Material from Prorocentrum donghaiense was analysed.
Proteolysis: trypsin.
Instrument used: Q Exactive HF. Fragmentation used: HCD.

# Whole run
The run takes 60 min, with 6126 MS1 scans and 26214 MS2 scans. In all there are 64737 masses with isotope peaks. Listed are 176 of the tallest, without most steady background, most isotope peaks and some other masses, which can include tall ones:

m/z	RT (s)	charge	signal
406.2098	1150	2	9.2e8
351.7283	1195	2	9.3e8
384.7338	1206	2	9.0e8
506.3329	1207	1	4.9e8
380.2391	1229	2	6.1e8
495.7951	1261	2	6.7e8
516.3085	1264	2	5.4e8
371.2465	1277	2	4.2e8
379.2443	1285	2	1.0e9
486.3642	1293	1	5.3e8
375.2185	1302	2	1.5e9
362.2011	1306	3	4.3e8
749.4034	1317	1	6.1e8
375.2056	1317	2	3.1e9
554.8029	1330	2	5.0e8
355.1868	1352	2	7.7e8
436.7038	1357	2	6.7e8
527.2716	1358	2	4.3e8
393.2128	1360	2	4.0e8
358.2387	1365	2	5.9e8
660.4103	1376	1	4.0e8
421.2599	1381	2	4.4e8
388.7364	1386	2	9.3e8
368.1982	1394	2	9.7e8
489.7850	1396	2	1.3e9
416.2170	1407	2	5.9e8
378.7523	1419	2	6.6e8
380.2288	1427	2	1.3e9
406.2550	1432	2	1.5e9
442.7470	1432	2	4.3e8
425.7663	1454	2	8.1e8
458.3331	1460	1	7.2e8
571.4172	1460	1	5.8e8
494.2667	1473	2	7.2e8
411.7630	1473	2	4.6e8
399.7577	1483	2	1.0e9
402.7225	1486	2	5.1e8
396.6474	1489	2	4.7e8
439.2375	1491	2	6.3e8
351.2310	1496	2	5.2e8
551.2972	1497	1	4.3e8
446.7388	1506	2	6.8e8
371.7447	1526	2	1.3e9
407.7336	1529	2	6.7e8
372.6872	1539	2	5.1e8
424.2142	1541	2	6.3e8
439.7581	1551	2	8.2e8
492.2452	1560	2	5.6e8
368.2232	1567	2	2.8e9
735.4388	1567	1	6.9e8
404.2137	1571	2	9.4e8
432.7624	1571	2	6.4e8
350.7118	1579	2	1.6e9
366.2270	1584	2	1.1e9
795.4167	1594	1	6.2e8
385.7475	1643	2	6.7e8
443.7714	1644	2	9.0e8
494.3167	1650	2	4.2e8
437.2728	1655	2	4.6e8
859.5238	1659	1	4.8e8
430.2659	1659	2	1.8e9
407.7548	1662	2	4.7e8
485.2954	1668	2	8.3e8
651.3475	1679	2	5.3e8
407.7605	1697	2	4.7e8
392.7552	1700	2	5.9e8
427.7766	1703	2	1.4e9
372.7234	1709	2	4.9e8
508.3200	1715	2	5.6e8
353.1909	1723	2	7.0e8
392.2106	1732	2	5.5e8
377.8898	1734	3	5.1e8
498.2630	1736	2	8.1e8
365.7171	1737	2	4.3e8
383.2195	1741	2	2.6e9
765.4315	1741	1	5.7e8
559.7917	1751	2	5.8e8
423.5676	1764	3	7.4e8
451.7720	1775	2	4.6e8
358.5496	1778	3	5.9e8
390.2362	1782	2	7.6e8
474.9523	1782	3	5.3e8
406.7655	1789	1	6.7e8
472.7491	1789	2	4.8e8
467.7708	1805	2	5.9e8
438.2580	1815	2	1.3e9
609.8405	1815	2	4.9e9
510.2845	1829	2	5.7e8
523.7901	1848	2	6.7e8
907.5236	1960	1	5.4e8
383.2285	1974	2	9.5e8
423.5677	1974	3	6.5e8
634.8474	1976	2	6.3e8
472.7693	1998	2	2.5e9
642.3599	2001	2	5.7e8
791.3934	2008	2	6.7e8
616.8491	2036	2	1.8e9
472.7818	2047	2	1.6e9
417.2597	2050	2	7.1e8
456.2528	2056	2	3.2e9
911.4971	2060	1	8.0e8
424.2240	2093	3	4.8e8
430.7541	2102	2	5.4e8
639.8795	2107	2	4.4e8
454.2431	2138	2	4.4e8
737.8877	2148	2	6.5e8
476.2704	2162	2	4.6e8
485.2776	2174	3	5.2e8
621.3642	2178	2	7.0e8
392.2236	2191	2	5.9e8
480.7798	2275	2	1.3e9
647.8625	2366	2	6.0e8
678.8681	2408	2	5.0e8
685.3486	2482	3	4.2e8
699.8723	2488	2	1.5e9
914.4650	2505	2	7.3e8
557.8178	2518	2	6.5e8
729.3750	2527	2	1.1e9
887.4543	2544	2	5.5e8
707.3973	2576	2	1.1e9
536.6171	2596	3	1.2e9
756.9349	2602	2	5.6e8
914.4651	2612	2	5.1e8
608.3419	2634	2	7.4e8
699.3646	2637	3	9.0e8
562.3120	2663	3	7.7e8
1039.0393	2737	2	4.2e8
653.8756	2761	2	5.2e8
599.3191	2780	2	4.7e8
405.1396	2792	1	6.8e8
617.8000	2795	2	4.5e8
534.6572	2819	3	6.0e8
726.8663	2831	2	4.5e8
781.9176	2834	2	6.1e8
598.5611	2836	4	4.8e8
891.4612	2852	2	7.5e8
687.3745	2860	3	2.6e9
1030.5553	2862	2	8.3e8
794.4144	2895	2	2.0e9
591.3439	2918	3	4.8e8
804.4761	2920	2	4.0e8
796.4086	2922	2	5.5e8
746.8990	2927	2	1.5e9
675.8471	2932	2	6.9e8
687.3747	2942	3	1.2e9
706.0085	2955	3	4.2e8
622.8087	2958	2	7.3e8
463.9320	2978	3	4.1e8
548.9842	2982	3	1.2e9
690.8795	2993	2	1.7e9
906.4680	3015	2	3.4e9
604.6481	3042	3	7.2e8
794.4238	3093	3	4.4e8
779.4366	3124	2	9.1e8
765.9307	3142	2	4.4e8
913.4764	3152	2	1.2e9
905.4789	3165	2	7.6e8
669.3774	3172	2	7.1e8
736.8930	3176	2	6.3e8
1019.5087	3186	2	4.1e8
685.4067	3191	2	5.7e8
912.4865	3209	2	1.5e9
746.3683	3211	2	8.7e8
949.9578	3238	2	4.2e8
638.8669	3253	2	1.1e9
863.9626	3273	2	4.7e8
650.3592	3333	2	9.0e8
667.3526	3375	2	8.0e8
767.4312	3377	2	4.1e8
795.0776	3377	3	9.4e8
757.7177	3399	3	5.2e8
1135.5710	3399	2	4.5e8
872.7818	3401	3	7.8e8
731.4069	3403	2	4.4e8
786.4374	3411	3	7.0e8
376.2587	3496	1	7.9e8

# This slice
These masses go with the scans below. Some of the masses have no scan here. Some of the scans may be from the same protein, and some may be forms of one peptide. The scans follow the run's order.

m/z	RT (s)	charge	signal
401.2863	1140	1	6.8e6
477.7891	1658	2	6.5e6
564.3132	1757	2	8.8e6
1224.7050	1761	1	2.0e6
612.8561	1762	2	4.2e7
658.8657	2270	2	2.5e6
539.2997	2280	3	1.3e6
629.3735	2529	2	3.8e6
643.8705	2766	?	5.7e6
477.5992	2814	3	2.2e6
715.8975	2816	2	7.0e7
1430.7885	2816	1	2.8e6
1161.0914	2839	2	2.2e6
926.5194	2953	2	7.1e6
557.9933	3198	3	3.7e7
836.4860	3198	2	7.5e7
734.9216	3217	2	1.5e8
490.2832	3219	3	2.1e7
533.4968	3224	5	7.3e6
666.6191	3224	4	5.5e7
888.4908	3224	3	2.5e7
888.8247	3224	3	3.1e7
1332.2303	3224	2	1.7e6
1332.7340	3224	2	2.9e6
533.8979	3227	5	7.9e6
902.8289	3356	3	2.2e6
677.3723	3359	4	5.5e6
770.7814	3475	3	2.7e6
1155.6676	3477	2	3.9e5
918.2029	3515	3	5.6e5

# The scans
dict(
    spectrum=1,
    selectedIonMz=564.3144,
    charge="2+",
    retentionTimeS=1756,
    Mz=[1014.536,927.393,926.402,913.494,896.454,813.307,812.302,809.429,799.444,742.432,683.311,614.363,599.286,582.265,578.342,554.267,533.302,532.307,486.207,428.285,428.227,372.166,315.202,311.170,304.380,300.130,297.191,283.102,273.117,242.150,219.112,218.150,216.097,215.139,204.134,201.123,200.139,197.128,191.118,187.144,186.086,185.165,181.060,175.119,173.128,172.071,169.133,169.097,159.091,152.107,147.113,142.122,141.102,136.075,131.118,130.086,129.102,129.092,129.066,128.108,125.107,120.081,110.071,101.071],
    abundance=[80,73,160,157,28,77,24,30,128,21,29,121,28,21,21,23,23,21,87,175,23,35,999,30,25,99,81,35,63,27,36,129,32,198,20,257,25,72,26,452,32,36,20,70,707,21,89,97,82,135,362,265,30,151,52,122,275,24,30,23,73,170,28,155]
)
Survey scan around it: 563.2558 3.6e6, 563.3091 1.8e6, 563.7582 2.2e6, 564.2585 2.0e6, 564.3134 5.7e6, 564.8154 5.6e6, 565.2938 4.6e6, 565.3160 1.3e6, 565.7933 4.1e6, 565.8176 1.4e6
Candidate: LTNGQWLPAK (99%)
From: Phospholipase B-like (PCOR1329_LOCUS17722, A0ABN9R7X3, Prorocentrum cordatum)
Identified fragments: 147.113 is y1, 218.150 is y2, 315.202 is y3, 428.285 is y4, 614.363 is y5, 799.444 is y7, 913.494 is y8, 1014.536 is y9, 215.139 is b2, 129.102 is y1-H2O, 130.086 is y1-NH3, 200.139 is y2-H2O, 201.123 is y2-NH3, 297.191 is y3-H2O, 896.454 is y8-NH3, 197.128 is b2-H2O, 311.170 is b3-H2O, 683.311 is b6-NH3, 187.144 is a2, 141.102 is internal-PA-CO, 169.097 is internal-PA, 172.071 is internal-NG, 186.086 is internal-GQ, 216.097 is internal-TN, 273.117 is internal-TNG, 300.130 is internal-NGQ, 372.166 is internal-GQW, 428.227 is internal-QWL, 486.207 is internal-NGQW, 101.071 is Q immonium, 159.091 is W immonium

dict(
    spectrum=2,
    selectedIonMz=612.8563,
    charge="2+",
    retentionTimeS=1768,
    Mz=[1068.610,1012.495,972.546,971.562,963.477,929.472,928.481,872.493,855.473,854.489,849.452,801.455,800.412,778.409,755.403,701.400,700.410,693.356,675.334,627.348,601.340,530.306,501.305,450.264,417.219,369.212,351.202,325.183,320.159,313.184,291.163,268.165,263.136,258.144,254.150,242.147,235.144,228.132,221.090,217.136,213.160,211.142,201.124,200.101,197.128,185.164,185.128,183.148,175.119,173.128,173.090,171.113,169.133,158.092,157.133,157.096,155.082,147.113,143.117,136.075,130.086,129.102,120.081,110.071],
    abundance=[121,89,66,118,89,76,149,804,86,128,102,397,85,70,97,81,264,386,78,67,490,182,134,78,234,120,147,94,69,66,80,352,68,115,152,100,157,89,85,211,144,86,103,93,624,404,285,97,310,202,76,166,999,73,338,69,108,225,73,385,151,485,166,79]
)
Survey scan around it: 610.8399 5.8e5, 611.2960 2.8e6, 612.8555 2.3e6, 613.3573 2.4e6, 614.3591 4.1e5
Candidate: GVPVATVAIGNAR (99%)
From: phosphoribosylaminoimidazole carboxylase (PCOR1329_LOCUS60550, A0ABN9VRD1, Prorocentrum cordatum)
Identified fragments: 175.119 is y1, 417.219 is y4, 530.306 is y5, 601.340 is y6, 700.410 is y7, 801.455 is y8, 872.493 is y9, 971.562 is y10, 1068.610 is y11, 157.096 is b2, 254.150 is b3, 158.092 is y1-NH3, 854.489 is y9-H2O, 855.473 is y9-NH3, 129.102 is a2, 242.147 is internal-AIG, 268.165 is internal-PVA, 369.212 is internal-PVAT

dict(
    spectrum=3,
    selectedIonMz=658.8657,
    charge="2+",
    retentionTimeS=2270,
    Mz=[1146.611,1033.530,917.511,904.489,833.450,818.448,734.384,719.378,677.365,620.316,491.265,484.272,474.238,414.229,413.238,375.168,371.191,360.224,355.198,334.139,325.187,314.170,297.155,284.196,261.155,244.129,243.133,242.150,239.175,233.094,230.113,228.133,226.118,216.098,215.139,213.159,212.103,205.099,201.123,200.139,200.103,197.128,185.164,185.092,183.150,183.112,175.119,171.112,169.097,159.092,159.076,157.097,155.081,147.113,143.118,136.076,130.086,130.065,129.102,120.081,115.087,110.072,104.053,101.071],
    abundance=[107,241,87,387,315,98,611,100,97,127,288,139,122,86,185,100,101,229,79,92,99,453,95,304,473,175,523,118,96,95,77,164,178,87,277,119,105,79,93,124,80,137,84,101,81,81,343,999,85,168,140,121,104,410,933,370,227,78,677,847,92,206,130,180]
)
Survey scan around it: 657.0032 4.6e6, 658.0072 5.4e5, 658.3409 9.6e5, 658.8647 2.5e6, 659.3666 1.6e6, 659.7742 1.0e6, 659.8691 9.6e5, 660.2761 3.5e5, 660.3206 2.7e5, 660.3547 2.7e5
Candidate: AVLEAVGSVMVNK (99%)
From: Serine hydroxymethyltransferase (PCOR1329_LOCUS23463, A0ABN9RSZ7, Prorocentrum cordatum)
Identified fragments: 147.113 is y1, 261.155 is y2, 360.224 is y3, 491.265 is y4, 677.365 is y6, 734.384 is y7, 833.450 is y8, 904.489 is y9, 1033.530 is y10, 1146.611 is y11, 171.112 is b2, 284.196 is b3, 413.238 is b4, 484.272 is b5, 129.102 is y1-H2O, 130.086 is y1-NH3, 244.129 is y2-NH3, 474.238 is y4-NH3, 143.118 is a2, 157.097 is internal-VG, 185.164 is internal-VL-CO, 213.159 is internal-VL, 215.139 is internal-LE-CO, 228.133 is internal-AVG, 243.133 is internal-LE, 314.170 is internal-LEA, 375.168 is internal-GSVM, 104.053 is M immonium

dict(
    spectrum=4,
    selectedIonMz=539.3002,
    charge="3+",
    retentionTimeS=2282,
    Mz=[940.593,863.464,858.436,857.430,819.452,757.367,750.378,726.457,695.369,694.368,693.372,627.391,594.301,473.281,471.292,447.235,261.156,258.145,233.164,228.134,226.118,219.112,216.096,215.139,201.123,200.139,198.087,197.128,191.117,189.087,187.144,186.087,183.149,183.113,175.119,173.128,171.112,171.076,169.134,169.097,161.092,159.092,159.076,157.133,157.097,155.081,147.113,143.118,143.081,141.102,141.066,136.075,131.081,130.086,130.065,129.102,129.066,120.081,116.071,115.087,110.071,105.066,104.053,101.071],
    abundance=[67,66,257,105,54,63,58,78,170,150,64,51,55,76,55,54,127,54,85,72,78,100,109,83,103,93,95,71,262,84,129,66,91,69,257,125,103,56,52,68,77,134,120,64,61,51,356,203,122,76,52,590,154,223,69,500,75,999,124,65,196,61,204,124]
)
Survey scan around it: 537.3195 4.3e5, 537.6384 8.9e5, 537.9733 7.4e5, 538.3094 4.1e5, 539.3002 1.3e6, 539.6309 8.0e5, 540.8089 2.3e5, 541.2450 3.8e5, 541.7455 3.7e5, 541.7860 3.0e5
Candidate: no confident match

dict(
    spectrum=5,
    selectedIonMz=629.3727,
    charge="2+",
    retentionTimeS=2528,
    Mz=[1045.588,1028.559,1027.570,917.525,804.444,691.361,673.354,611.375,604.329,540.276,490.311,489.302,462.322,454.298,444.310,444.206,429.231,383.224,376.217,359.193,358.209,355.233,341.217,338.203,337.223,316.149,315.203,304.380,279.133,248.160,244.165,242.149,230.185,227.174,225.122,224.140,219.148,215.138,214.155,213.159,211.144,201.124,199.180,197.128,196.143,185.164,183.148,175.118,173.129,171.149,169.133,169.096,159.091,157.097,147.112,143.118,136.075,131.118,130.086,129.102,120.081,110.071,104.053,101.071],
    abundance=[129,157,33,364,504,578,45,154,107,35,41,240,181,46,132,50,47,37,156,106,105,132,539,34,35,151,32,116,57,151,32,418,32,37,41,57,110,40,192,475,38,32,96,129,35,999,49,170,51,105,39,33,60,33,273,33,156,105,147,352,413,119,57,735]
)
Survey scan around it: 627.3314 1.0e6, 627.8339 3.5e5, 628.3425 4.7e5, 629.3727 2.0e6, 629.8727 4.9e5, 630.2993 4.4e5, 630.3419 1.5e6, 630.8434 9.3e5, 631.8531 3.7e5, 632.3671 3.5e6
Candidate: VLQLISDLQTK (99%)
From: Uncharacterized protein (PCOR1329_LOCUS30083, A0ABN9SJD3, Prorocentrum cordatum)
Identified fragments: 147.112 is y1, 248.160 is y2, 376.217 is y3, 489.302 is y4, 604.329 is y5, 691.361 is y6, 804.444 is y7, 917.525 is y8, 1045.588 is y9, 213.159 is b2, 341.217 is b3, 454.298 is b4, 129.102 is y1-H2O, 130.086 is y1-NH3, 358.209 is y3-H2O, 359.193 is y3-NH3, 673.354 is y6-H2O, 1027.570 is y9-H2O, 1028.559 is y9-NH3, 185.164 is a2, 173.129 is internal-IS-CO, 199.180 is internal-LI-CO, 201.124 is internal-IS, 214.155 is internal-LQ-CO, 227.174 is internal-LI, 242.149 is internal-LQ, 316.149 is internal-ISD, 355.233 is internal-LQL, 429.231 is internal-LISD, 444.206 is internal-SDLQ, 101.071 is Q immonium

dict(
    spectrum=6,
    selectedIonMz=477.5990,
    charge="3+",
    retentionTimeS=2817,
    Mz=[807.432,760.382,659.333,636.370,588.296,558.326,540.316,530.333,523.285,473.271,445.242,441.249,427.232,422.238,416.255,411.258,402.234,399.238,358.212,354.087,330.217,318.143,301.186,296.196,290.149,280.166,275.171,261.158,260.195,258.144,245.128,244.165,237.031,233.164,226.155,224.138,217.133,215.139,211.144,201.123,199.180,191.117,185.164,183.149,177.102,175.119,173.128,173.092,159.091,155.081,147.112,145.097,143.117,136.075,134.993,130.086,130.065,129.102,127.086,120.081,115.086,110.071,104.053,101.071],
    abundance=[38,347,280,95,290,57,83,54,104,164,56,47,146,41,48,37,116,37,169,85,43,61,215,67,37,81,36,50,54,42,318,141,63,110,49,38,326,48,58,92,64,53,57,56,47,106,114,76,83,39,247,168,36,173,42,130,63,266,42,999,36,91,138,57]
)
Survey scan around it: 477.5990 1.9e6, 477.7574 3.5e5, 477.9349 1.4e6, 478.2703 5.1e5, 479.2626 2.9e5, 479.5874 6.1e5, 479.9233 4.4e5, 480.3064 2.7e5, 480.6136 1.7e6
Candidate: ISLPFITADATGPK (99%)
From: a variant or close relative of Uncharacterized protein (PCOR1329_LOCUS51729, A0ABN9UVS5, Prorocentrum cordatum)
Identified fragments: 147.112 is y1, 244.165 is y2, 301.186 is y3, 402.234 is y4, 473.271 is y5, 588.296 is y6, 659.333 is y7, 760.382 is y8, 201.123 is b2, 411.258 is b4, 558.326 is b5, 129.102 is y1-H2O, 130.086 is y1-NH3, 226.155 is y2-H2O, 296.196 is b3-H2O, 540.316 is b5-H2O, 173.128 is a2, 530.333 is a5, 127.086 is internal-GP-CO, 145.097 is internal-TA-CO, 155.081 is internal-GP, 173.092 is internal-TA, 183.149 is internal-LP-CO, 211.144 is internal-LP, 215.139 is internal-IT, 217.133 is internal-PF-CO, 233.164 is internal-FI-CO, 245.128 is internal-PF, 261.158 is internal-FI, 358.212 is internal-LPF, 445.242 is internal-SLPF, 120.081 is F immonium

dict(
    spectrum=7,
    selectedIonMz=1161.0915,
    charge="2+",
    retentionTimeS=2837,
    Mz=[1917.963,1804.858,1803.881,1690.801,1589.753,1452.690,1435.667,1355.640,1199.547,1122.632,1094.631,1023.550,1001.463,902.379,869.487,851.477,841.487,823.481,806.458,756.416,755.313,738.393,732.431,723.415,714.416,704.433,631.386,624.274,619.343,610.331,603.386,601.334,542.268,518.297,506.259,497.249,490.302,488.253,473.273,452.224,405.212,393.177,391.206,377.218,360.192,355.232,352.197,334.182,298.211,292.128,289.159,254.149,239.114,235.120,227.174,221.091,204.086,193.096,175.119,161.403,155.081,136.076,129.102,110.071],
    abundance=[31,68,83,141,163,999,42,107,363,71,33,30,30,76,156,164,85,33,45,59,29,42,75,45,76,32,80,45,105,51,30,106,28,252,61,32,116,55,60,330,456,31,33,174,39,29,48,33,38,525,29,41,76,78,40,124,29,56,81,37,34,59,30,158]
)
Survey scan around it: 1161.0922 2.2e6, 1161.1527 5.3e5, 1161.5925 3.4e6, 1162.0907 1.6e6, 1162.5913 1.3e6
Candidate: GYAIILTHPGVPTVFMGDYNR (99%)
From: Fibronectin type-III domain-containing protein (PCOR1329_LOCUS52719, A0ABN9UXX3, Prorocentrum cordatum)
Identified fragments: 175.119 is y1, 289.159 is y2, 452.224 is y3, 624.274 is y5, 755.313 is y6, 902.379 is y7, 1199.547 is y10, 1355.640 is y12, 1452.690 is y13, 1589.753 is y14, 1690.801 is y15, 1803.881 is y16, 221.091 is b2, 292.128 is b3, 405.212 is b4, 518.297 is b5, 631.386 is b6, 732.431 is b7, 869.487 is b8, 1023.550 is b10, 1122.632 is b11, 1435.667 is y13-NH3, 714.416 is b7-H2O, 851.477 is b8-H2O, 601.334 is b12-H2O²⁺, 193.096 is a2, 377.218 is a4, 490.302 is a5, 603.386 is a6, 704.433 is a7, 841.487 is a8, 1094.631 is a11, 155.081 is internal-PG, 227.174 is internal-II, 235.120 is internal-HP, 239.114 is internal-TH, 254.149 is internal-PGV, 298.211 is internal-AII, 352.197 is internal-LTH, 391.206 is internal-HPGV, 110.071 is H immonium, 136.076 is Y immonium

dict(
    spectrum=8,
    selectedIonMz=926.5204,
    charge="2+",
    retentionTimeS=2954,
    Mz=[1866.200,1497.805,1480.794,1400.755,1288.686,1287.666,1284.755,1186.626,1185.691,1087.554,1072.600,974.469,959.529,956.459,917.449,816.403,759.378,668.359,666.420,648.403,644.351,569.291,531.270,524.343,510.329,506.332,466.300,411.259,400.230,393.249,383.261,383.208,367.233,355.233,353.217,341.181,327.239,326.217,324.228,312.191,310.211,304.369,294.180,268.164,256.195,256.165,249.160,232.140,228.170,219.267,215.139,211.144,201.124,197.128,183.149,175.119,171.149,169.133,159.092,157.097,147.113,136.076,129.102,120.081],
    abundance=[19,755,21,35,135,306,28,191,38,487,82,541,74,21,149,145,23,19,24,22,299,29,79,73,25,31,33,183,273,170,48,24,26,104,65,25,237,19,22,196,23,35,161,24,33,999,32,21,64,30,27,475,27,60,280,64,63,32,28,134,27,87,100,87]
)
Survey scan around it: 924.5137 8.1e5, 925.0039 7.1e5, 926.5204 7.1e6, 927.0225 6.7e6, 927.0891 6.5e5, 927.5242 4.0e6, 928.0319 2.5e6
Candidate: VGVVPITVLGTGDIMPAGR (99%)
From: 1-acyl-sn-glycerol-3-phosphate acyltransferase (PCOR1329_LOCUS26553, A0ABN9S507, Prorocentrum cordatum)
Identified fragments: 175.119 is y1, 232.140 is y2, 400.230 is y4, 531.270 is y5, 644.351 is y6, 759.378 is y7, 816.403 is y8, 917.449 is y9, 974.469 is y10, 1087.554 is y11, 1186.626 is y12, 1287.666 is y13, 1400.755 is y14, 1497.805 is y15, 157.097 is b2, 256.165 is b3, 355.233 is b4, 666.420 is b7, 956.459 is y10-H2O, 648.403 is b7-H2O, 129.102 is a2, 228.170 is a3, 327.239 is a4, 169.133 is internal-VP-CO, 183.149 is internal-PI-CO, 197.128 is internal-VP, 201.124 is internal-TV, 211.144 is internal-PI, 215.139 is internal-IT, 294.180 is internal-PIT-H2O, 310.211 is internal-VPI, 312.191 is internal-PIT, 353.217 is internal-GVVP, 411.259 is internal-VPIT, 524.343 is internal-PITVL

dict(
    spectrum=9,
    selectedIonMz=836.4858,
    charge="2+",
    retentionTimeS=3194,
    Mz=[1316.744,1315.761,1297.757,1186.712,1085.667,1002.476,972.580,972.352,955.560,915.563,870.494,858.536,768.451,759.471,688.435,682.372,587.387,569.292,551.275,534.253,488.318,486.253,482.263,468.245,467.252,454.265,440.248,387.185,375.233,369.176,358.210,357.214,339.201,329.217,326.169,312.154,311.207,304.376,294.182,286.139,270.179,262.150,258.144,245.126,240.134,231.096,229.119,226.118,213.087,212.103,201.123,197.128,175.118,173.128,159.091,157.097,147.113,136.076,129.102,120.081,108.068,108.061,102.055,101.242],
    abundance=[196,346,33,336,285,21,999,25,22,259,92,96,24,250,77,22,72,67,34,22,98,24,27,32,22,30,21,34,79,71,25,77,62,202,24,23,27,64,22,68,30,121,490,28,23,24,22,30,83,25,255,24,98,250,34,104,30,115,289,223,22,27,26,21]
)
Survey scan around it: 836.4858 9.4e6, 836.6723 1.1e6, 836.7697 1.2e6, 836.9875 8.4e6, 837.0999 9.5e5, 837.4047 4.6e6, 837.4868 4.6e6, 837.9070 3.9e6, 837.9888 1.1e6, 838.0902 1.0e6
Candidate: SLGVETLGGVATVLISR (99%)
From: Uncharacterized protein (PCOR1329_LOCUS51729, A0ABN9UVS5, Prorocentrum cordatum)
Identified fragments: 175.118 is y1, 262.150 is y2, 375.233 is y3, 488.318 is y4, 587.387 is y5, 688.435 is y6, 759.471 is y7, 858.536 is y8, 915.563 is y9, 972.580 is y10, 1085.667 is y11, 1186.712 is y12, 1315.761 is y13, 201.123 is b2, 258.144 is b3, 357.214 is b4, 486.253 is b5, 245.126 is y2-NH3, 358.210 is y3-NH3, 955.560 is y10-NH3, 240.134 is b3-H2O, 339.201 is b4-H2O, 468.245 is b5-H2O, 569.292 is b6-H2O, 682.372 is b7-H2O, 173.128 is a2, 329.217 is a4, 129.102 is internal-GV-CO, 157.097 is internal-GV, 213.087 is internal-ET-H2O, 229.119 is internal-VE, 231.096 is internal-ET, 270.179 is internal-LGV, 286.139 is internal-GVE, 387.185 is internal-GVET, 102.055 is E immonium

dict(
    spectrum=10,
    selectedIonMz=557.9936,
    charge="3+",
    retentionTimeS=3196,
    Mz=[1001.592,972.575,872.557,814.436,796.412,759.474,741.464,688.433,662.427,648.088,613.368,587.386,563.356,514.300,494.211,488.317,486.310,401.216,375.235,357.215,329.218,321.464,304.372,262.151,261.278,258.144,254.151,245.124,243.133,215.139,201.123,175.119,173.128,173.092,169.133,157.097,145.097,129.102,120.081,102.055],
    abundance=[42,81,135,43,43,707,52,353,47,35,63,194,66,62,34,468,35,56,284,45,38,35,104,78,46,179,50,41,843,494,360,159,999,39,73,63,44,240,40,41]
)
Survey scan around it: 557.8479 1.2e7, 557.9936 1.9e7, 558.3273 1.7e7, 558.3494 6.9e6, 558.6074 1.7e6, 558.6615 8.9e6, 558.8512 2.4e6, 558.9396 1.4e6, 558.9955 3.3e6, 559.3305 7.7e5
Same neutral mass as scan 9, in a different charge state and at about the same time. Shared peaks include that scan's y1, y2, y3, y4, y5, y6, y7 and y10.
Candidate: SLGVETLGGVATVLISR (99%)
From: Uncharacterized protein (PCOR1329_LOCUS51729, A0ABN9UVS5, Prorocentrum cordatum)
Identified fragments: 175.119 is y1, 262.151 is y2, 375.235 is y3, 488.317 is y4, 587.386 is y5, 688.433 is y6, 759.474 is y7, 972.575 is y10, 201.123 is b2, 258.144 is b3, 357.215 is b4, 814.436 is b9, 245.124 is y2-NH3, 741.464 is y7-H2O, 796.412 is b9-H2O, 173.128 is a2, 329.218 is a4, 129.102 is internal-GV-CO, 145.097 is internal-AT-CO, 157.097 is internal-GV, 173.092 is internal-AT, 215.139 is internal-TL, 102.055 is E immonium

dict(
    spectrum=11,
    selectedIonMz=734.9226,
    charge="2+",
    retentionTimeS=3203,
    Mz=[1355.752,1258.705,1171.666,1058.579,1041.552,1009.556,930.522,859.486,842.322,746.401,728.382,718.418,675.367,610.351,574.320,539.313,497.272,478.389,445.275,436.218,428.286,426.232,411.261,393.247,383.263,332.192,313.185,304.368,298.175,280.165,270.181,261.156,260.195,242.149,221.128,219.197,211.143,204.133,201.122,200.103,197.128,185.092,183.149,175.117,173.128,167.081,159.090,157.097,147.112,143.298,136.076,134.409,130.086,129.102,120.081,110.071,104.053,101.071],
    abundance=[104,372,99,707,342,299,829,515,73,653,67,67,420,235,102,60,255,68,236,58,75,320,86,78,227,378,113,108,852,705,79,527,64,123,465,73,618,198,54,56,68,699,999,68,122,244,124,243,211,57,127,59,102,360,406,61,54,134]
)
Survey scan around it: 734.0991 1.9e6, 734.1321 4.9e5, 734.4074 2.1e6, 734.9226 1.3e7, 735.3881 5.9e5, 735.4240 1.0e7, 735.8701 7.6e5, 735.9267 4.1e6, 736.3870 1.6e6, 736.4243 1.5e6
Candidate: IPSIQALATELAGGK (99%)
From: Uncharacterized protein (PCOR1329_LOCUS51729, A0ABN9UVS5, Prorocentrum cordatum)
Identified fragments: 147.112 is y1, 204.133 is y2, 261.156 is y3, 332.192 is y4, 445.275 is y5, 574.320 is y6, 675.367 is y7, 746.401 is y8, 859.486 is y9, 930.522 is y10, 1058.579 is y11, 1171.666 is y12, 1258.705 is y13, 1355.752 is y14, 211.143 is b2, 298.175 is b3, 411.261 is b4, 539.313 is b5, 610.351 is b6, 129.102 is y1-H2O, 130.086 is y1-NH3, 1041.552 is y11-NH3, 280.165 is b3-H2O, 393.247 is b4-H2O, 183.149 is a2, 270.181 is a3, 383.263 is a4, 157.097 is internal-PS-CO, 167.081 is internal-PS-H2O, 173.128 is internal-SI-CO, 185.092 is internal-PS, 200.103 is internal-QA, 201.122 is internal-SI, 242.149 is internal-IQ, 313.185 is internal-IQA, 426.232 is internal-PSIQ, 497.272 is internal-PSIQA, 101.071 is Q immonium

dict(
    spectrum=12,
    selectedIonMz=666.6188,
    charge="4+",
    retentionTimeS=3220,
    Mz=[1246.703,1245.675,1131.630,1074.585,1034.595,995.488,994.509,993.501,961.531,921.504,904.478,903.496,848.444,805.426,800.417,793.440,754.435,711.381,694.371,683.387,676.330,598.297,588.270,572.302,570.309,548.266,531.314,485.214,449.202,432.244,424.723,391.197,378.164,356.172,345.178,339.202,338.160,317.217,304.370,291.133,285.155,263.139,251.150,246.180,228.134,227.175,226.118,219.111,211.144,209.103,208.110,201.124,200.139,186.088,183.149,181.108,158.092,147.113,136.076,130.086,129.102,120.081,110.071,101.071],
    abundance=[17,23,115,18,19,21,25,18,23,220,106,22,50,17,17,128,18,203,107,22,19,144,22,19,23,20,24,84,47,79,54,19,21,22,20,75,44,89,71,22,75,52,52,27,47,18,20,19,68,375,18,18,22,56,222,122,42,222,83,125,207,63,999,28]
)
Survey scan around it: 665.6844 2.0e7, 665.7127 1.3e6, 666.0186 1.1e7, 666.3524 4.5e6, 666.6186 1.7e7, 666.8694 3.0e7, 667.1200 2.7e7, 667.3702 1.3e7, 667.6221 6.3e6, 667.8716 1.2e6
Candidate: HAFEIIHLLTDKNPIQVYVDAVK (99%)
From: Small ribosomal subunit protein uS7 domain-containing protein (PCOR1329_LOCUS67788, A0ABN9WM38, Prorocentrum cordatum)
Identified fragments: 147.113 is y1, 246.180 is y2, 317.217 is y3, 432.244 is y4, 531.314 is y5, 694.371 is y6, 793.440 is y7, 921.504 is y8, 1034.595 is y9, 1131.630 is y10, 1245.675 is y11, 209.103 is b2, 356.172 is b3, 485.214 is b4, 598.297 is b5, 711.381 is b6, 848.444 is b7, 424.723 is b7²⁺, 961.531 is b8, 129.102 is y1-H2O, 130.086 is y1-NH3, 208.110 is y4-NH3²⁺, 903.496 is y8-H2O, 904.478 is y8-NH3, 338.160 is b3-H2O, 181.108 is a2, 683.387 is a6, 183.149 is internal-PI-CO, 200.139 is internal-QV-CO, 211.144 is internal-PI, 219.111 is internal-AF, 227.175 is internal-II, 228.134 is internal-QV, 251.150 is internal-IH, 263.139 is internal-VY, 339.202 is internal-PIQ, 345.178 is internal-TDK, 378.164 is internal-YVD, 391.197 is internal-QVY, 449.202 is internal-YVDA, 101.071 is Q immonium, 110.071 is H immonium, 120.081 is F immonium, 136.076 is Y immonium

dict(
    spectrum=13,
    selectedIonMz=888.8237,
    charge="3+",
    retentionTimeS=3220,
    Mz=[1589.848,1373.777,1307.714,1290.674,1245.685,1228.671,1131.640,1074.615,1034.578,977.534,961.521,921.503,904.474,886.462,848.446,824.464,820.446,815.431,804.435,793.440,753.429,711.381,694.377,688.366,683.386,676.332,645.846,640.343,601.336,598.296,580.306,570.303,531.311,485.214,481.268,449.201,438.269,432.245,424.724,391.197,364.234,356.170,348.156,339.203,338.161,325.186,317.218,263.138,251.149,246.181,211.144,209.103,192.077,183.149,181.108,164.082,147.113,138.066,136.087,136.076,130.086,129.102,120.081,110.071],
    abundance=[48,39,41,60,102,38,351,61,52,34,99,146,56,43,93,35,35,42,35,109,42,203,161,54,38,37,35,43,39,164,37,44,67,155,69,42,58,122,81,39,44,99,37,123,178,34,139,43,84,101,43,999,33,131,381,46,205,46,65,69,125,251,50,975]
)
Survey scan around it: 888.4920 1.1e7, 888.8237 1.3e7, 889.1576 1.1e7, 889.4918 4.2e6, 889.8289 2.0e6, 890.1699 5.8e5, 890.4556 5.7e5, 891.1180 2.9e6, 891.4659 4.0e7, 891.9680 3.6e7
Candidate: HAFEIIHLLTDKNPIQVYVDAVK selected as M+1 (99%)
From: Small ribosomal subunit protein uS7 domain-containing protein (PCOR1329_LOCUS67788, A0ABN9WM38, Prorocentrum cordatum)
Identified fragments: 147.113 is y1, 246.181 is y2, 317.218 is y3, 432.245 is y4, 531.311 is y5, 694.377 is y6, 793.440 is y7, 921.503 is y8, 1034.578 is y9, 1131.640 is y10, 1245.685 is y11, 1373.777 is y12, 1589.848 is y14, 209.103 is b2, 356.170 is b3, 485.214 is b4, 598.296 is b5, 711.381 is b6, 848.446 is b7, 424.724 is b7²⁺, 961.521 is b8, 481.268 is b8²⁺, 1074.615 is b9, 1290.674 is b11, 645.846 is b11²⁺, 815.431 is b14²⁺, 129.102 is y1-H2O, 130.086 is y1-NH3, 904.474 is y8-NH3, 1228.671 is y11-NH3, 338.161 is b3-H2O, 181.108 is a2, 570.303 is a5, 683.386 is a6, 820.446 is a7, 183.149 is internal-PI-CO, 211.144 is internal-PI, 251.149 is internal-IH, 263.138 is internal-VY, 325.186 is internal-NPI, 339.203 is internal-PIQ, 348.156 is internal-AFE, 364.234 is internal-IIH, 391.197 is internal-QVY, 438.269 is internal-PIQV, 449.201 is internal-YVDA, 601.336 is internal-PIQVY, 110.071 is H immonium, 120.081 is F immonium, 136.076 is Y immonium

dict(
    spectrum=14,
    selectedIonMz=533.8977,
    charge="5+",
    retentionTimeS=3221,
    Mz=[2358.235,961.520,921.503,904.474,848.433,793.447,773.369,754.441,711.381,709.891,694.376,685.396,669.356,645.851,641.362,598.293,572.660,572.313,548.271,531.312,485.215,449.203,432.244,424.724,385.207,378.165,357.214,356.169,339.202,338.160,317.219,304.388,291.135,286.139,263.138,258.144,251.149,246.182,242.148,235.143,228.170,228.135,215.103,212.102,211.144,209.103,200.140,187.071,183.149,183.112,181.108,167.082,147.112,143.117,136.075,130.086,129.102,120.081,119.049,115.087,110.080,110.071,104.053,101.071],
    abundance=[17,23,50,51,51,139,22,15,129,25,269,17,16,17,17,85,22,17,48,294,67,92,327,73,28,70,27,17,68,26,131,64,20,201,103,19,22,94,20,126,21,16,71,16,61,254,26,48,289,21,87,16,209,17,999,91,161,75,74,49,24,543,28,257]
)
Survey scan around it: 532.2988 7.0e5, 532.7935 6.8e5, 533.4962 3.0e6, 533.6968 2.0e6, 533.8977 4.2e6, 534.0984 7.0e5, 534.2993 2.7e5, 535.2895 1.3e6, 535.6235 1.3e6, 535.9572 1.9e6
Candidate: HAFEIIHLLTDKNPIQVYVDAVK selected as M+2 (95%)
From: Small ribosomal subunit protein uS7 domain-containing protein (PCOR1329_LOCUS67788, A0ABN9WM38, Prorocentrum cordatum)
Identified fragments: 147.112 is y1, 246.182 is y2, 317.219 is y3, 432.244 is y4, 531.312 is y5, 694.376 is y6, 793.447 is y7, 921.503 is y8, 209.103 is b2, 356.169 is b3, 485.215 is b4, 598.293 is b5, 711.381 is b6, 848.433 is b7, 424.724 is b7²⁺, 961.520 is b8, 645.851 is b11²⁺, 709.891 is b12²⁺, 129.102 is y1-H2O, 130.086 is y1-NH3, 228.170 is y2-H2O, 904.474 is y8-NH3, 338.160 is b3-H2O, 181.108 is a2, 183.149 is internal-PI-CO, 187.071 is internal-DA, 200.140 is internal-QV-CO, 211.144 is internal-PI, 212.102 is internal-NP, 215.103 is internal-VD, 228.135 is internal-QV, 235.143 is internal-VY-CO, 242.148 is internal-IQ, 251.149 is internal-IH, 263.138 is internal-VY, 286.139 is internal-VDA, 339.202 is internal-PIQ, 378.165 is internal-YVD, 385.207 is internal-VDAV, 449.203 is internal-YVDA, 101.071 is Q immonium, 110.071 is H immonium, 120.081 is F immonium, 136.075 is Y immonium

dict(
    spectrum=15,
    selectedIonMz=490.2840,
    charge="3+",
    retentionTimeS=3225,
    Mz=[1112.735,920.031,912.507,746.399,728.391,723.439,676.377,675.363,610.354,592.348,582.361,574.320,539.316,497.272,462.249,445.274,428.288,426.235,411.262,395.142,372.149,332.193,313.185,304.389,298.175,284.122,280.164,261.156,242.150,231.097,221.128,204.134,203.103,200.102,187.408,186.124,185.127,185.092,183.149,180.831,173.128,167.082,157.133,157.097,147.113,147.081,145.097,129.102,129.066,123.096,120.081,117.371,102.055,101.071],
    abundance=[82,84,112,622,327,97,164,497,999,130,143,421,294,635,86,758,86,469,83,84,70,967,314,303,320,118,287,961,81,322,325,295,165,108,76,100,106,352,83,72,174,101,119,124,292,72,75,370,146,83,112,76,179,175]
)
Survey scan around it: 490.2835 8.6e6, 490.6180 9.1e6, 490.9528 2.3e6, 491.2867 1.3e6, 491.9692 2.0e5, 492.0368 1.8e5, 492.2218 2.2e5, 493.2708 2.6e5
The same neutral mass as scan 11, in a different charge state and at about the same time. Recurring here: scan 11's y1, y2, y3, y4, y5, y6, y7 and y8.
Candidate: IPSIQALATELAGGK (99%)
From: Uncharacterized protein (PCOR1329_LOCUS51729, A0ABN9UVS5, Prorocentrum cordatum)
Identified fragments: 147.113 is y1, 204.134 is y2, 261.156 is y3, 332.193 is y4, 445.274 is y5, 574.320 is y6, 675.363 is y7, 746.399 is y8, 298.175 is b3, 411.262 is b4, 539.316 is b5, 610.354 is b6, 723.439 is b7, 129.102 is y1-H2O, 186.124 is y2-H2O, 728.391 is y8-H2O, 912.507 is y10-H2O, 280.164 is b3-H2O, 592.348 is b6-H2O, 183.149 is a2, 582.361 is a6, 129.066 is internal-AG, 157.097 is internal-PS-CO, 157.133 is internal-AL-CO, 167.082 is internal-PS-H2O, 185.092 is internal-PS, 185.127 is internal-AL, 200.102 is internal-QA, 203.103 is internal-TE-CO, 231.097 is internal-TE, 242.150 is internal-IQ, 313.185 is internal-IQA, 426.235 is internal-PSIQ, 497.272 is internal-PSIQA, 101.071 is Q immonium, 102.055 is E immonium

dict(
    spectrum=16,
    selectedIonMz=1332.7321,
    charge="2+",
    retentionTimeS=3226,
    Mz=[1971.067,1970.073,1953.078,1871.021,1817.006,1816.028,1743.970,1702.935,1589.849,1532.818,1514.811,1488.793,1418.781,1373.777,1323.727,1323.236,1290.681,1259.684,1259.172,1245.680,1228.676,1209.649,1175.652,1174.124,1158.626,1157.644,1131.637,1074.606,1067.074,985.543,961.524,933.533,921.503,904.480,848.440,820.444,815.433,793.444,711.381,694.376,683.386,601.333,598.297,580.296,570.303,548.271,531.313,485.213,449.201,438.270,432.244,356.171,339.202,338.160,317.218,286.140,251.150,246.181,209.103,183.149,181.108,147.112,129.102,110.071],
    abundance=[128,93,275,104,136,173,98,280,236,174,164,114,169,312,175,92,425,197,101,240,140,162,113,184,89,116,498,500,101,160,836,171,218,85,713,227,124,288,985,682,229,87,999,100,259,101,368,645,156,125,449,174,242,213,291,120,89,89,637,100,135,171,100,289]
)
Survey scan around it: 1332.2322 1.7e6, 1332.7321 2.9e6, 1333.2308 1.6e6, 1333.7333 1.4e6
Candidate: HAFEIIHLLTDKNPIQVYVDAVK selected as M+1 (99%)
From: Small ribosomal subunit protein uS7 domain-containing protein (PCOR1329_LOCUS67788, A0ABN9WM38, Prorocentrum cordatum)
Identified fragments: 147.112 is y1, 246.181 is y2, 317.218 is y3, 432.244 is y4, 531.313 is y5, 694.376 is y6, 793.444 is y7, 921.503 is y8, 1131.637 is y10, 1245.680 is y11, 1373.777 is y12, 1488.793 is y13, 1589.849 is y14, 1702.935 is y15, 1816.028 is y16, 1953.078 is y17, 209.103 is b2, 356.171 is b3, 485.213 is b4, 598.297 is b5, 711.381 is b6, 848.440 is b7, 961.524 is b8, 1074.606 is b9, 1175.652 is b10, 1290.681 is b11, 1418.781 is b12, 1532.818 is b13, 815.433 is b14²⁺, 1871.021 is b16, 1970.073 is b17, 985.543 is b17²⁺, 1067.074 is b18²⁺, 1174.124 is b20²⁺, 1209.649 is b21²⁺, 1259.172 is b22²⁺, 129.102 is y1-H2O, 904.480 is y8-NH3, 338.160 is b3-H2O, 1157.644 is b10-H2O, 1514.811 is b13-H2O, 181.108 is a2, 570.303 is a5, 683.386 is a6, 820.444 is a7, 933.533 is a8, 1323.727 is p-NH3²⁺, 251.150 is internal-IH, 286.140 is internal-VDA, 339.202 is internal-PIQ, 438.270 is internal-PIQV, 449.201 is internal-YVDA, 601.333 is internal-PIQVY, 110.071 is H immonium, 1259.684 is b22²⁺ iso1, 1971.067 is b17 iso1

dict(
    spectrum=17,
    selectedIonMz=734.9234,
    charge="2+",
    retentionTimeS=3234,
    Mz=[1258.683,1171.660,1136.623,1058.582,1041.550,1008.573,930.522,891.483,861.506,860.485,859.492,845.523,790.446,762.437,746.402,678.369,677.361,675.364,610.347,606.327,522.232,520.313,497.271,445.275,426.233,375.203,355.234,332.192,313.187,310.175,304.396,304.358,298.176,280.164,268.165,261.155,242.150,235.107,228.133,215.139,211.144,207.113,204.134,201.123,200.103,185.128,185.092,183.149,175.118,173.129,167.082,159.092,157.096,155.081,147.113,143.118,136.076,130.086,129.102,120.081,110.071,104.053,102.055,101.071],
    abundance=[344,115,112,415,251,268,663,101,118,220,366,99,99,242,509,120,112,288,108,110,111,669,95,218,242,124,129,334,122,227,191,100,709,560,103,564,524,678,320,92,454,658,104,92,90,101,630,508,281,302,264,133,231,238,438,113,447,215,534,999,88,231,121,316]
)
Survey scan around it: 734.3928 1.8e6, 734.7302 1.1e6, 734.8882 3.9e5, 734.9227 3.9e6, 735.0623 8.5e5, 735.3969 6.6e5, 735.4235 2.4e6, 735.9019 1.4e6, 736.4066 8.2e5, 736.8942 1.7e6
Same precursor as scan 11. The peaks in common include that scan's y5, y7, y8, y9, y10, y11, y12 and y13.
Candidate: IPSIQALATELAGGK (99%)
From: Uncharacterized protein (PCOR1329_LOCUS51729, A0ABN9UVS5, Prorocentrum cordatum)
Identified fragments: 147.113 is y1, 204.134 is y2, 261.155 is y3, 332.192 is y4, 445.275 is y5, 675.364 is y7, 746.402 is y8, 859.492 is y9, 930.522 is y10, 1058.582 is y11, 1171.660 is y12, 1258.683 is y13, 678.369 is y14²⁺, 211.144 is b2, 298.176 is b3, 610.347 is b6, 129.102 is y1-H2O, 130.086 is y1-NH3, 1041.550 is y11-NH3, 280.164 is b3-H2O, 183.149 is a2, 242.150 is internal-LAG, 313.187 is internal-IQA, 426.233 is internal-PSIQ, 497.271 is internal-PSIQA, 101.071 is Q immonium, 102.055 is E immonium

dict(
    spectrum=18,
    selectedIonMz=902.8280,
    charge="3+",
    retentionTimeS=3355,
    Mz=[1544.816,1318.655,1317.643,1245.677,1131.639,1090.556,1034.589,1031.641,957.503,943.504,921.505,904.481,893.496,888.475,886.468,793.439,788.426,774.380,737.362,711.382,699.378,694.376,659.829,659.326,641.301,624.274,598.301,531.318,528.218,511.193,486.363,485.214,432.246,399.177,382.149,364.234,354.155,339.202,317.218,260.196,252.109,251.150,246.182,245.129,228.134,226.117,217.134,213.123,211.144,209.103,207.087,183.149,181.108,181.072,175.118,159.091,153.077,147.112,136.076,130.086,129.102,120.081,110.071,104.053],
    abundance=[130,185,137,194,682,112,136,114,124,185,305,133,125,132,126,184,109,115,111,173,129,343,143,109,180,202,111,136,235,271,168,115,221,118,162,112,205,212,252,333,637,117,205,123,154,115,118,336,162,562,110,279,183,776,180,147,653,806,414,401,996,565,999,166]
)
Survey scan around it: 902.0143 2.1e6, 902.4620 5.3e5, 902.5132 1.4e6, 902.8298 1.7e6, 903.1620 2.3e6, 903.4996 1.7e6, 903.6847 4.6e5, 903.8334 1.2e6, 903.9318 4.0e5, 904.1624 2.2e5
Compared with scan 12, this peptide measures about 43.02 Da heavier. Recurring here: that scan's y4, y5, y6, y7, y8, y9, y10 and y11. Shifted by that mass: scan 12's b3 to 399.177, b4 to 528.218, b5 to 641.301.
Candidate: [+43.0058]-HAFEIIHLLTDKNPIQVYVDAVK (85%)
From: Small ribosomal subunit protein uS7 domain-containing protein (PCOR1329_LOCUS67788, A0ABN9WM38, Prorocentrum cordatum)
Identified fragments: 147.112 is y1, 246.182 is y2, 317.218 is y3, 432.246 is y4, 531.318 is y5, 694.376 is y6, 793.439 is y7, 921.505 is y8, 1034.589 is y9, 1131.639 is y10, 1245.677 is y11, 181.072 is b1, 252.109 is b2, 399.177 is b3, 528.218 is b4, 641.301 is b5, 788.426 is b13²⁺, 893.496 is b15²⁺, 957.503 is b16²⁺, 129.102 is y1-H2O, 130.086 is y1-NH3, 904.481 is y8-NH3, 153.077 is a1, 183.149 is internal-PI-CO, 211.144 is internal-PI, 228.134 is internal-QV, 251.150 is internal-IH, 339.202 is internal-PIQ, 364.234 is internal-IIH, 110.071 is H immonium, 120.081 is F immonium, 136.076 is Y immonium

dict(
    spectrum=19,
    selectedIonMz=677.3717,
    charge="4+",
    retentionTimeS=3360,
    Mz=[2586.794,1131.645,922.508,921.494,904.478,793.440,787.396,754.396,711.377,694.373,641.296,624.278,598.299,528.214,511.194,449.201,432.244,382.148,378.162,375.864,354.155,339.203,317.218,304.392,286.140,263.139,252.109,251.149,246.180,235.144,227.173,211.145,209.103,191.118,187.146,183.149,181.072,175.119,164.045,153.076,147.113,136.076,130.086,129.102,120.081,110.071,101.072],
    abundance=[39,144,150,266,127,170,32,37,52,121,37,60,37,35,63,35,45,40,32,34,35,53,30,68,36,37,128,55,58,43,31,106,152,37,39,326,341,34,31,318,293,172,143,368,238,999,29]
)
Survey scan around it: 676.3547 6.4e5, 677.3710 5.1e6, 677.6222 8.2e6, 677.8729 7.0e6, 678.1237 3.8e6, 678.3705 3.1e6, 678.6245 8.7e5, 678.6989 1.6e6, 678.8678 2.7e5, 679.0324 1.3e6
The same neutral mass as scan 18, in a different charge state and at about the same time. Shared peaks include scan 18's y1, y2, y3, y4, y6, y7, y8 and y10.
Candidate: [+43.0058]-HAFEIIHLLTDKNPIQVYVDAVK (85%)
From: Small ribosomal subunit protein uS7 domain-containing protein (PCOR1329_LOCUS67788, A0ABN9WM38, Prorocentrum cordatum)
Identified fragments: 147.113 is y1, 246.180 is y2, 317.218 is y3, 432.244 is y4, 694.373 is y6, 793.440 is y7, 921.494 is y8, 1131.645 is y10, 181.072 is b1, 252.109 is b2, 528.214 is b4, 641.296 is b5, 754.396 is b6, 129.102 is y1-H2O, 130.086 is y1-NH3, 904.478 is y8-NH3, 153.076 is a1, 183.149 is internal-PI-CO, 211.145 is internal-PI, 227.173 is internal-II, 235.144 is internal-VY-CO, 251.149 is internal-IH, 263.139 is internal-VY, 286.140 is internal-VDA, 339.203 is internal-PIQ, 378.162 is internal-YVD, 449.201 is internal-YVDA, 101.072 is Q immonium, 110.071 is H immonium, 120.081 is F immonium, 136.076 is Y immonium

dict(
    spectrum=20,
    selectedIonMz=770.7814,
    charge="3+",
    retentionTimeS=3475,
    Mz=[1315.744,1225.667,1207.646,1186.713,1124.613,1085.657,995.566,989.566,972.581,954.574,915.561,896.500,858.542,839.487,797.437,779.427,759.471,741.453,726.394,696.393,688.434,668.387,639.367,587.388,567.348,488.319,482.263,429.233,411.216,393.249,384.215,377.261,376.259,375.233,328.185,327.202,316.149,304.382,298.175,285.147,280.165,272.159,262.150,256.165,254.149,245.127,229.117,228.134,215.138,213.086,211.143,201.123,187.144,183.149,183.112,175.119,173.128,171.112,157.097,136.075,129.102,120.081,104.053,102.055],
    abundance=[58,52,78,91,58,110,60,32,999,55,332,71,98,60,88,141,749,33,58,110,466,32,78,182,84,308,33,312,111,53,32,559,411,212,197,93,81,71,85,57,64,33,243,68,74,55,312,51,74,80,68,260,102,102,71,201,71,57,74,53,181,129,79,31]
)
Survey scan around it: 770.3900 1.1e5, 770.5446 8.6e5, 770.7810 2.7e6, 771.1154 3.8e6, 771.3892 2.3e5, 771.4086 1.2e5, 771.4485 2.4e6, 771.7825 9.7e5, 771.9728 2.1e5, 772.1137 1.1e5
Compared with scan 10, this peptide measures about 638.36 Da heavier. Recurring here: that scan's y1, y2, y3, y4, y5, y6, y7 and y10. Shifted by that mass: that scan's b2 to 839.487 (b8 here), b3 to 896.500 (b9 here), b4 to 995.566 (b10 here).
Candidate: LDVTPLSLGVETLGGVATVLISR (99%)
From: Uncharacterized protein (PCOR1329_LOCUS51729, A0ABN9UVS5, Prorocentrum cordatum)
Identified fragments: 175.119 is y1, 262.150 is y2, 375.233 is y3, 488.319 is y4, 587.388 is y5, 688.434 is y6, 759.471 is y7, 858.542 is y8, 915.561 is y9, 972.581 is y10, 1085.657 is y11, 1186.713 is y12, 1315.744 is y13, 229.117 is b2, 328.185 is b3, 429.233 is b4, 639.367 is b6, 726.394 is b7, 839.487 is b8, 896.500 is b9, 995.566 is b10, 1124.613 is b11, 1225.667 is b12, 245.127 is y2-NH3, 741.453 is y7-H2O, 954.574 is y10-H2O, 411.216 is b4-H2O, 1207.646 is b12-H2O, 201.123 is a2, 129.102 is internal-GV-CO, 157.097 is internal-GV, 171.112 is internal-LG, 183.149 is internal-PL-CO, 187.144 is internal-TL-CO, 211.143 is internal-PL, 215.138 is internal-TL, 228.134 is internal-LGG, 254.149 is internal-TLG-H2O, 272.159 is internal-TLG, 280.165 is internal-VTP-H2O, 298.175 is internal-VTP, 316.149 is internal-DVT, 327.202 is internal-LGGV, 567.348 is internal-PLSLGV, 102.055 is E immonium

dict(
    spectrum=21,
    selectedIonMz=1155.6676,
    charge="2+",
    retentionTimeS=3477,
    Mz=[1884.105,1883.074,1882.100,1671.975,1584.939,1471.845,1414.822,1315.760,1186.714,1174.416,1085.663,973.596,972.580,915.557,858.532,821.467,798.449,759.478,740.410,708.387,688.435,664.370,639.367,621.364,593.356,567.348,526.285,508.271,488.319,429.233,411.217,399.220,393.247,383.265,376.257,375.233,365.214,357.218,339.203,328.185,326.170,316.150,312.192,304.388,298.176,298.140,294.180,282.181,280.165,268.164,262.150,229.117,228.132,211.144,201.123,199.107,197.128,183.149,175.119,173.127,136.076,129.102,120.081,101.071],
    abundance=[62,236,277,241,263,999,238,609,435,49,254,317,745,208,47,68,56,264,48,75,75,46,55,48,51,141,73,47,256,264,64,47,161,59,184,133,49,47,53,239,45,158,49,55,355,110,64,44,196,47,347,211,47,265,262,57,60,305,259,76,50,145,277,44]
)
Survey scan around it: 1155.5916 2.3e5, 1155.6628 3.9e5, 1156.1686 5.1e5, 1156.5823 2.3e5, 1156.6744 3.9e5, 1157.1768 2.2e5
Same neutral mass as scan 20, at another charge and at about the same time. The peaks in common include scan 20's y6, y7, y8, y9, y10, y11, y12 and y13.
Candidate: LDVTPLSLGVETLGGVATVLISR (99%)
From: Uncharacterized protein (PCOR1329_LOCUS51729, A0ABN9UVS5, Prorocentrum cordatum)
Identified fragments: 175.119 is y1, 262.150 is y2, 375.233 is y3, 488.319 is y4, 688.435 is y6, 759.478 is y7, 858.532 is y8, 915.557 is y9, 972.580 is y10, 1085.663 is y11, 1186.714 is y12, 1315.760 is y13, 1414.822 is y14, 1471.845 is y15, 1584.939 is y16, 1671.975 is y17, 1882.100 is y19, 229.117 is b2, 328.185 is b3, 429.233 is b4, 526.285 is b5, 639.367 is b6, 508.271 is b5-H2O, 621.364 is b6-H2O, 708.387 is b7-H2O, 821.467 is b8-H2O, 201.123 is a2, 183.149 is internal-PL-CO, 199.107 is internal-TP, 211.144 is internal-PL, 228.132 is internal-LGG, 280.165 is internal-VTP-H2O, 294.180 is internal-TPL-H2O, 298.140 is internal-DVT-H2O, 298.176 is internal-VTP, 312.192 is internal-TPL, 316.150 is internal-DVT, 399.220 is internal-TPLS, 567.348 is internal-PLSLGV

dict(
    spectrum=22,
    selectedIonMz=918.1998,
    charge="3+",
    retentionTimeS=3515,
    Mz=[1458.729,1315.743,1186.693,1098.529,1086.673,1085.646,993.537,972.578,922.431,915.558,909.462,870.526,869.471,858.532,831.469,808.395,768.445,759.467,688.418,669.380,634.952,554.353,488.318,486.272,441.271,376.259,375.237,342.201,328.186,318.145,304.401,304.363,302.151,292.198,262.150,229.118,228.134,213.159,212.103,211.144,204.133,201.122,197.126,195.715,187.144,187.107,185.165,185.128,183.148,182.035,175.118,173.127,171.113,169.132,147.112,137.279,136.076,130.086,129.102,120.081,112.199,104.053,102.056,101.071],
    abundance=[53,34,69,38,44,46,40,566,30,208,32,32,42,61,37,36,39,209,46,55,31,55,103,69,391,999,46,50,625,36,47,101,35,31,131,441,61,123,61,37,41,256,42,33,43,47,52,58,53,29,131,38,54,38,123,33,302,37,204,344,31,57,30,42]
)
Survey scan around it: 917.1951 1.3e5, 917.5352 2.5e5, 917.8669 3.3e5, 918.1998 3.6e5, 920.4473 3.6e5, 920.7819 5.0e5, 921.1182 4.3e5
Candidate: DIVLLDVTPLSLGVETLGGVATVLISR selected as M+2 (99%)
From: Uncharacterized protein (PCOR1329_LOCUS51729, A0ABN9UVS5, Prorocentrum cordatum)
Identified fragments: 175.118 is y1, 262.150 is y2, 375.237 is y3, 488.318 is y4, 759.467 is y7, 858.532 is y8, 915.558 is y9, 972.578 is y10, 1085.646 is y11, 1186.693 is y12, 1315.743 is y13, 229.118 is b2, 328.186 is b3, 441.271 is b4, 554.353 is b5, 669.380 is b6, 768.445 is b7, 201.122 is a2, 171.113 is internal-LG, 183.148 is internal-PL-CO, 185.165 is internal-IV-CO, 211.144 is internal-PL, 213.159 is internal-IV, 228.134 is internal-LGG, 342.201 is internal-LLD, 102.056 is E immonium

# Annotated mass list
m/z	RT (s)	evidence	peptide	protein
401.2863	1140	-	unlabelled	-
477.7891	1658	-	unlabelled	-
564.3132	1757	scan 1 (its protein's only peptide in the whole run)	LTNGQWLPAK	Phospholipase B-like (A0ABN9R7X3) (rests on one peptide)
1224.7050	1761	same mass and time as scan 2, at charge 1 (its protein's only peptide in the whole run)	GVPVATVAIGNAR	phosphoribosylaminoimidazole carboxylase (A0ABN9VRD1) (rests on one peptide)
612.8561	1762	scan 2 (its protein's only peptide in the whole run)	GVPVATVAIGNAR	phosphoribosylaminoimidazole carboxylase (A0ABN9VRD1) (rests on one peptide)
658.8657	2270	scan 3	AVLEAVGSVMVNK	Serine hydroxymethyltransferase (A0ABN9RSZ7)
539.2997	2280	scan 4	unlabelled	-
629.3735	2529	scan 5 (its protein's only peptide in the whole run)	VLQLISDLQTK	Uncharacterized protein (A0ABN9SJD3) (rests on one peptide)
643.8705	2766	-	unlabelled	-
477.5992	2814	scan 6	ISLPFITADATGPK	a variant or close relative of Uncharacterized protein (A0ABN9UVS5)
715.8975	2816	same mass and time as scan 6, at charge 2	ISLPFITADATGPK	a variant or close relative of Uncharacterized protein (A0ABN9UVS5)
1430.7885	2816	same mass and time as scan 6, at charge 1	ISLPFITADATGPK	a variant or close relative of Uncharacterized protein (A0ABN9UVS5)
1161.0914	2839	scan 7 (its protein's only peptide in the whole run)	GYAIILTHPGVPTVFMGDYNR	Fibronectin type-III domain-containing protein (A0ABN9UXX3) (rests on one peptide)
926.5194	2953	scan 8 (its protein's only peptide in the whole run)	VGVVPITVLGTGDIMPAGR	1-acyl-sn-glycerol-3-phosphate acyltransferase (A0ABN9S507) (rests on one peptide)
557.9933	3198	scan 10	SLGVETLGGVATVLISR	Uncharacterized protein (A0ABN9UVS5)
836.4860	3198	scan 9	SLGVETLGGVATVLISR	Uncharacterized protein (A0ABN9UVS5)
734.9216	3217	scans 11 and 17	IPSIQALATELAGGK	Uncharacterized protein (A0ABN9UVS5)
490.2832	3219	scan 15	IPSIQALATELAGGK	Uncharacterized protein (A0ABN9UVS5)
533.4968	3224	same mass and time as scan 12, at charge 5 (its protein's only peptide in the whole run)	HAFEIIHLLTDKNPIQVYVDAVK	Small ribosomal subunit protein uS7 domain-containing protein (A0ABN9WM38) (rests on one peptide)
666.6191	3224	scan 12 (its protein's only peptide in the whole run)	HAFEIIHLLTDKNPIQVYVDAVK	Small ribosomal subunit protein uS7 domain-containing protein (A0ABN9WM38) (rests on one peptide)
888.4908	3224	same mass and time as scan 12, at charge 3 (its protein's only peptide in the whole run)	HAFEIIHLLTDKNPIQVYVDAVK	Small ribosomal subunit protein uS7 domain-containing protein (A0ABN9WM38) (rests on one peptide)
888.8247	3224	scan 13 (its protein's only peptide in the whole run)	HAFEIIHLLTDKNPIQVYVDAVK selected as M+1	Small ribosomal subunit protein uS7 domain-containing protein (A0ABN9WM38) (rests on one peptide)
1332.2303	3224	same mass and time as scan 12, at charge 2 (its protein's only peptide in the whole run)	HAFEIIHLLTDKNPIQVYVDAVK	Small ribosomal subunit protein uS7 domain-containing protein (A0ABN9WM38) (rests on one peptide)
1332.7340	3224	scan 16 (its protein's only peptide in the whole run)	HAFEIIHLLTDKNPIQVYVDAVK selected as M+1	Small ribosomal subunit protein uS7 domain-containing protein (A0ABN9WM38) (rests on one peptide)
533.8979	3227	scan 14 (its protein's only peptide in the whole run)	HAFEIIHLLTDKNPIQVYVDAVK selected as M+2	Small ribosomal subunit protein uS7 domain-containing protein (A0ABN9WM38) (rests on one peptide)
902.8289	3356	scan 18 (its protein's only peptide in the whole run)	[+43.0058]-HAFEIIHLLTDKNPIQVYVDAVK	Small ribosomal subunit protein uS7 domain-containing protein (A0ABN9WM38) (rests on one peptide)
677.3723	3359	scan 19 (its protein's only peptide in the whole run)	[+43.0058]-HAFEIIHLLTDKNPIQVYVDAVK	Small ribosomal subunit protein uS7 domain-containing protein (A0ABN9WM38) (rests on one peptide)
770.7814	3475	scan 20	LDVTPLSLGVETLGGVATVLISR	Uncharacterized protein (A0ABN9UVS5)
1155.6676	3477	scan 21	LDVTPLSLGVETLGGVATVLISR	Uncharacterized protein (A0ABN9UVS5)
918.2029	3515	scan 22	DIVLLDVTPLSLGVETLGGVATVLISR selected as M+2	Uncharacterized protein (A0ABN9UVS5)

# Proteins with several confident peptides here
- Scans 6, 9, 10, 11, 15, 17, 20, 21 and 22: 5 peptides of Uncharacterized protein (PCOR1329_LOCUS51729, A0ABN9UVS5, Prorocentrum cordatum) or of its close relatives.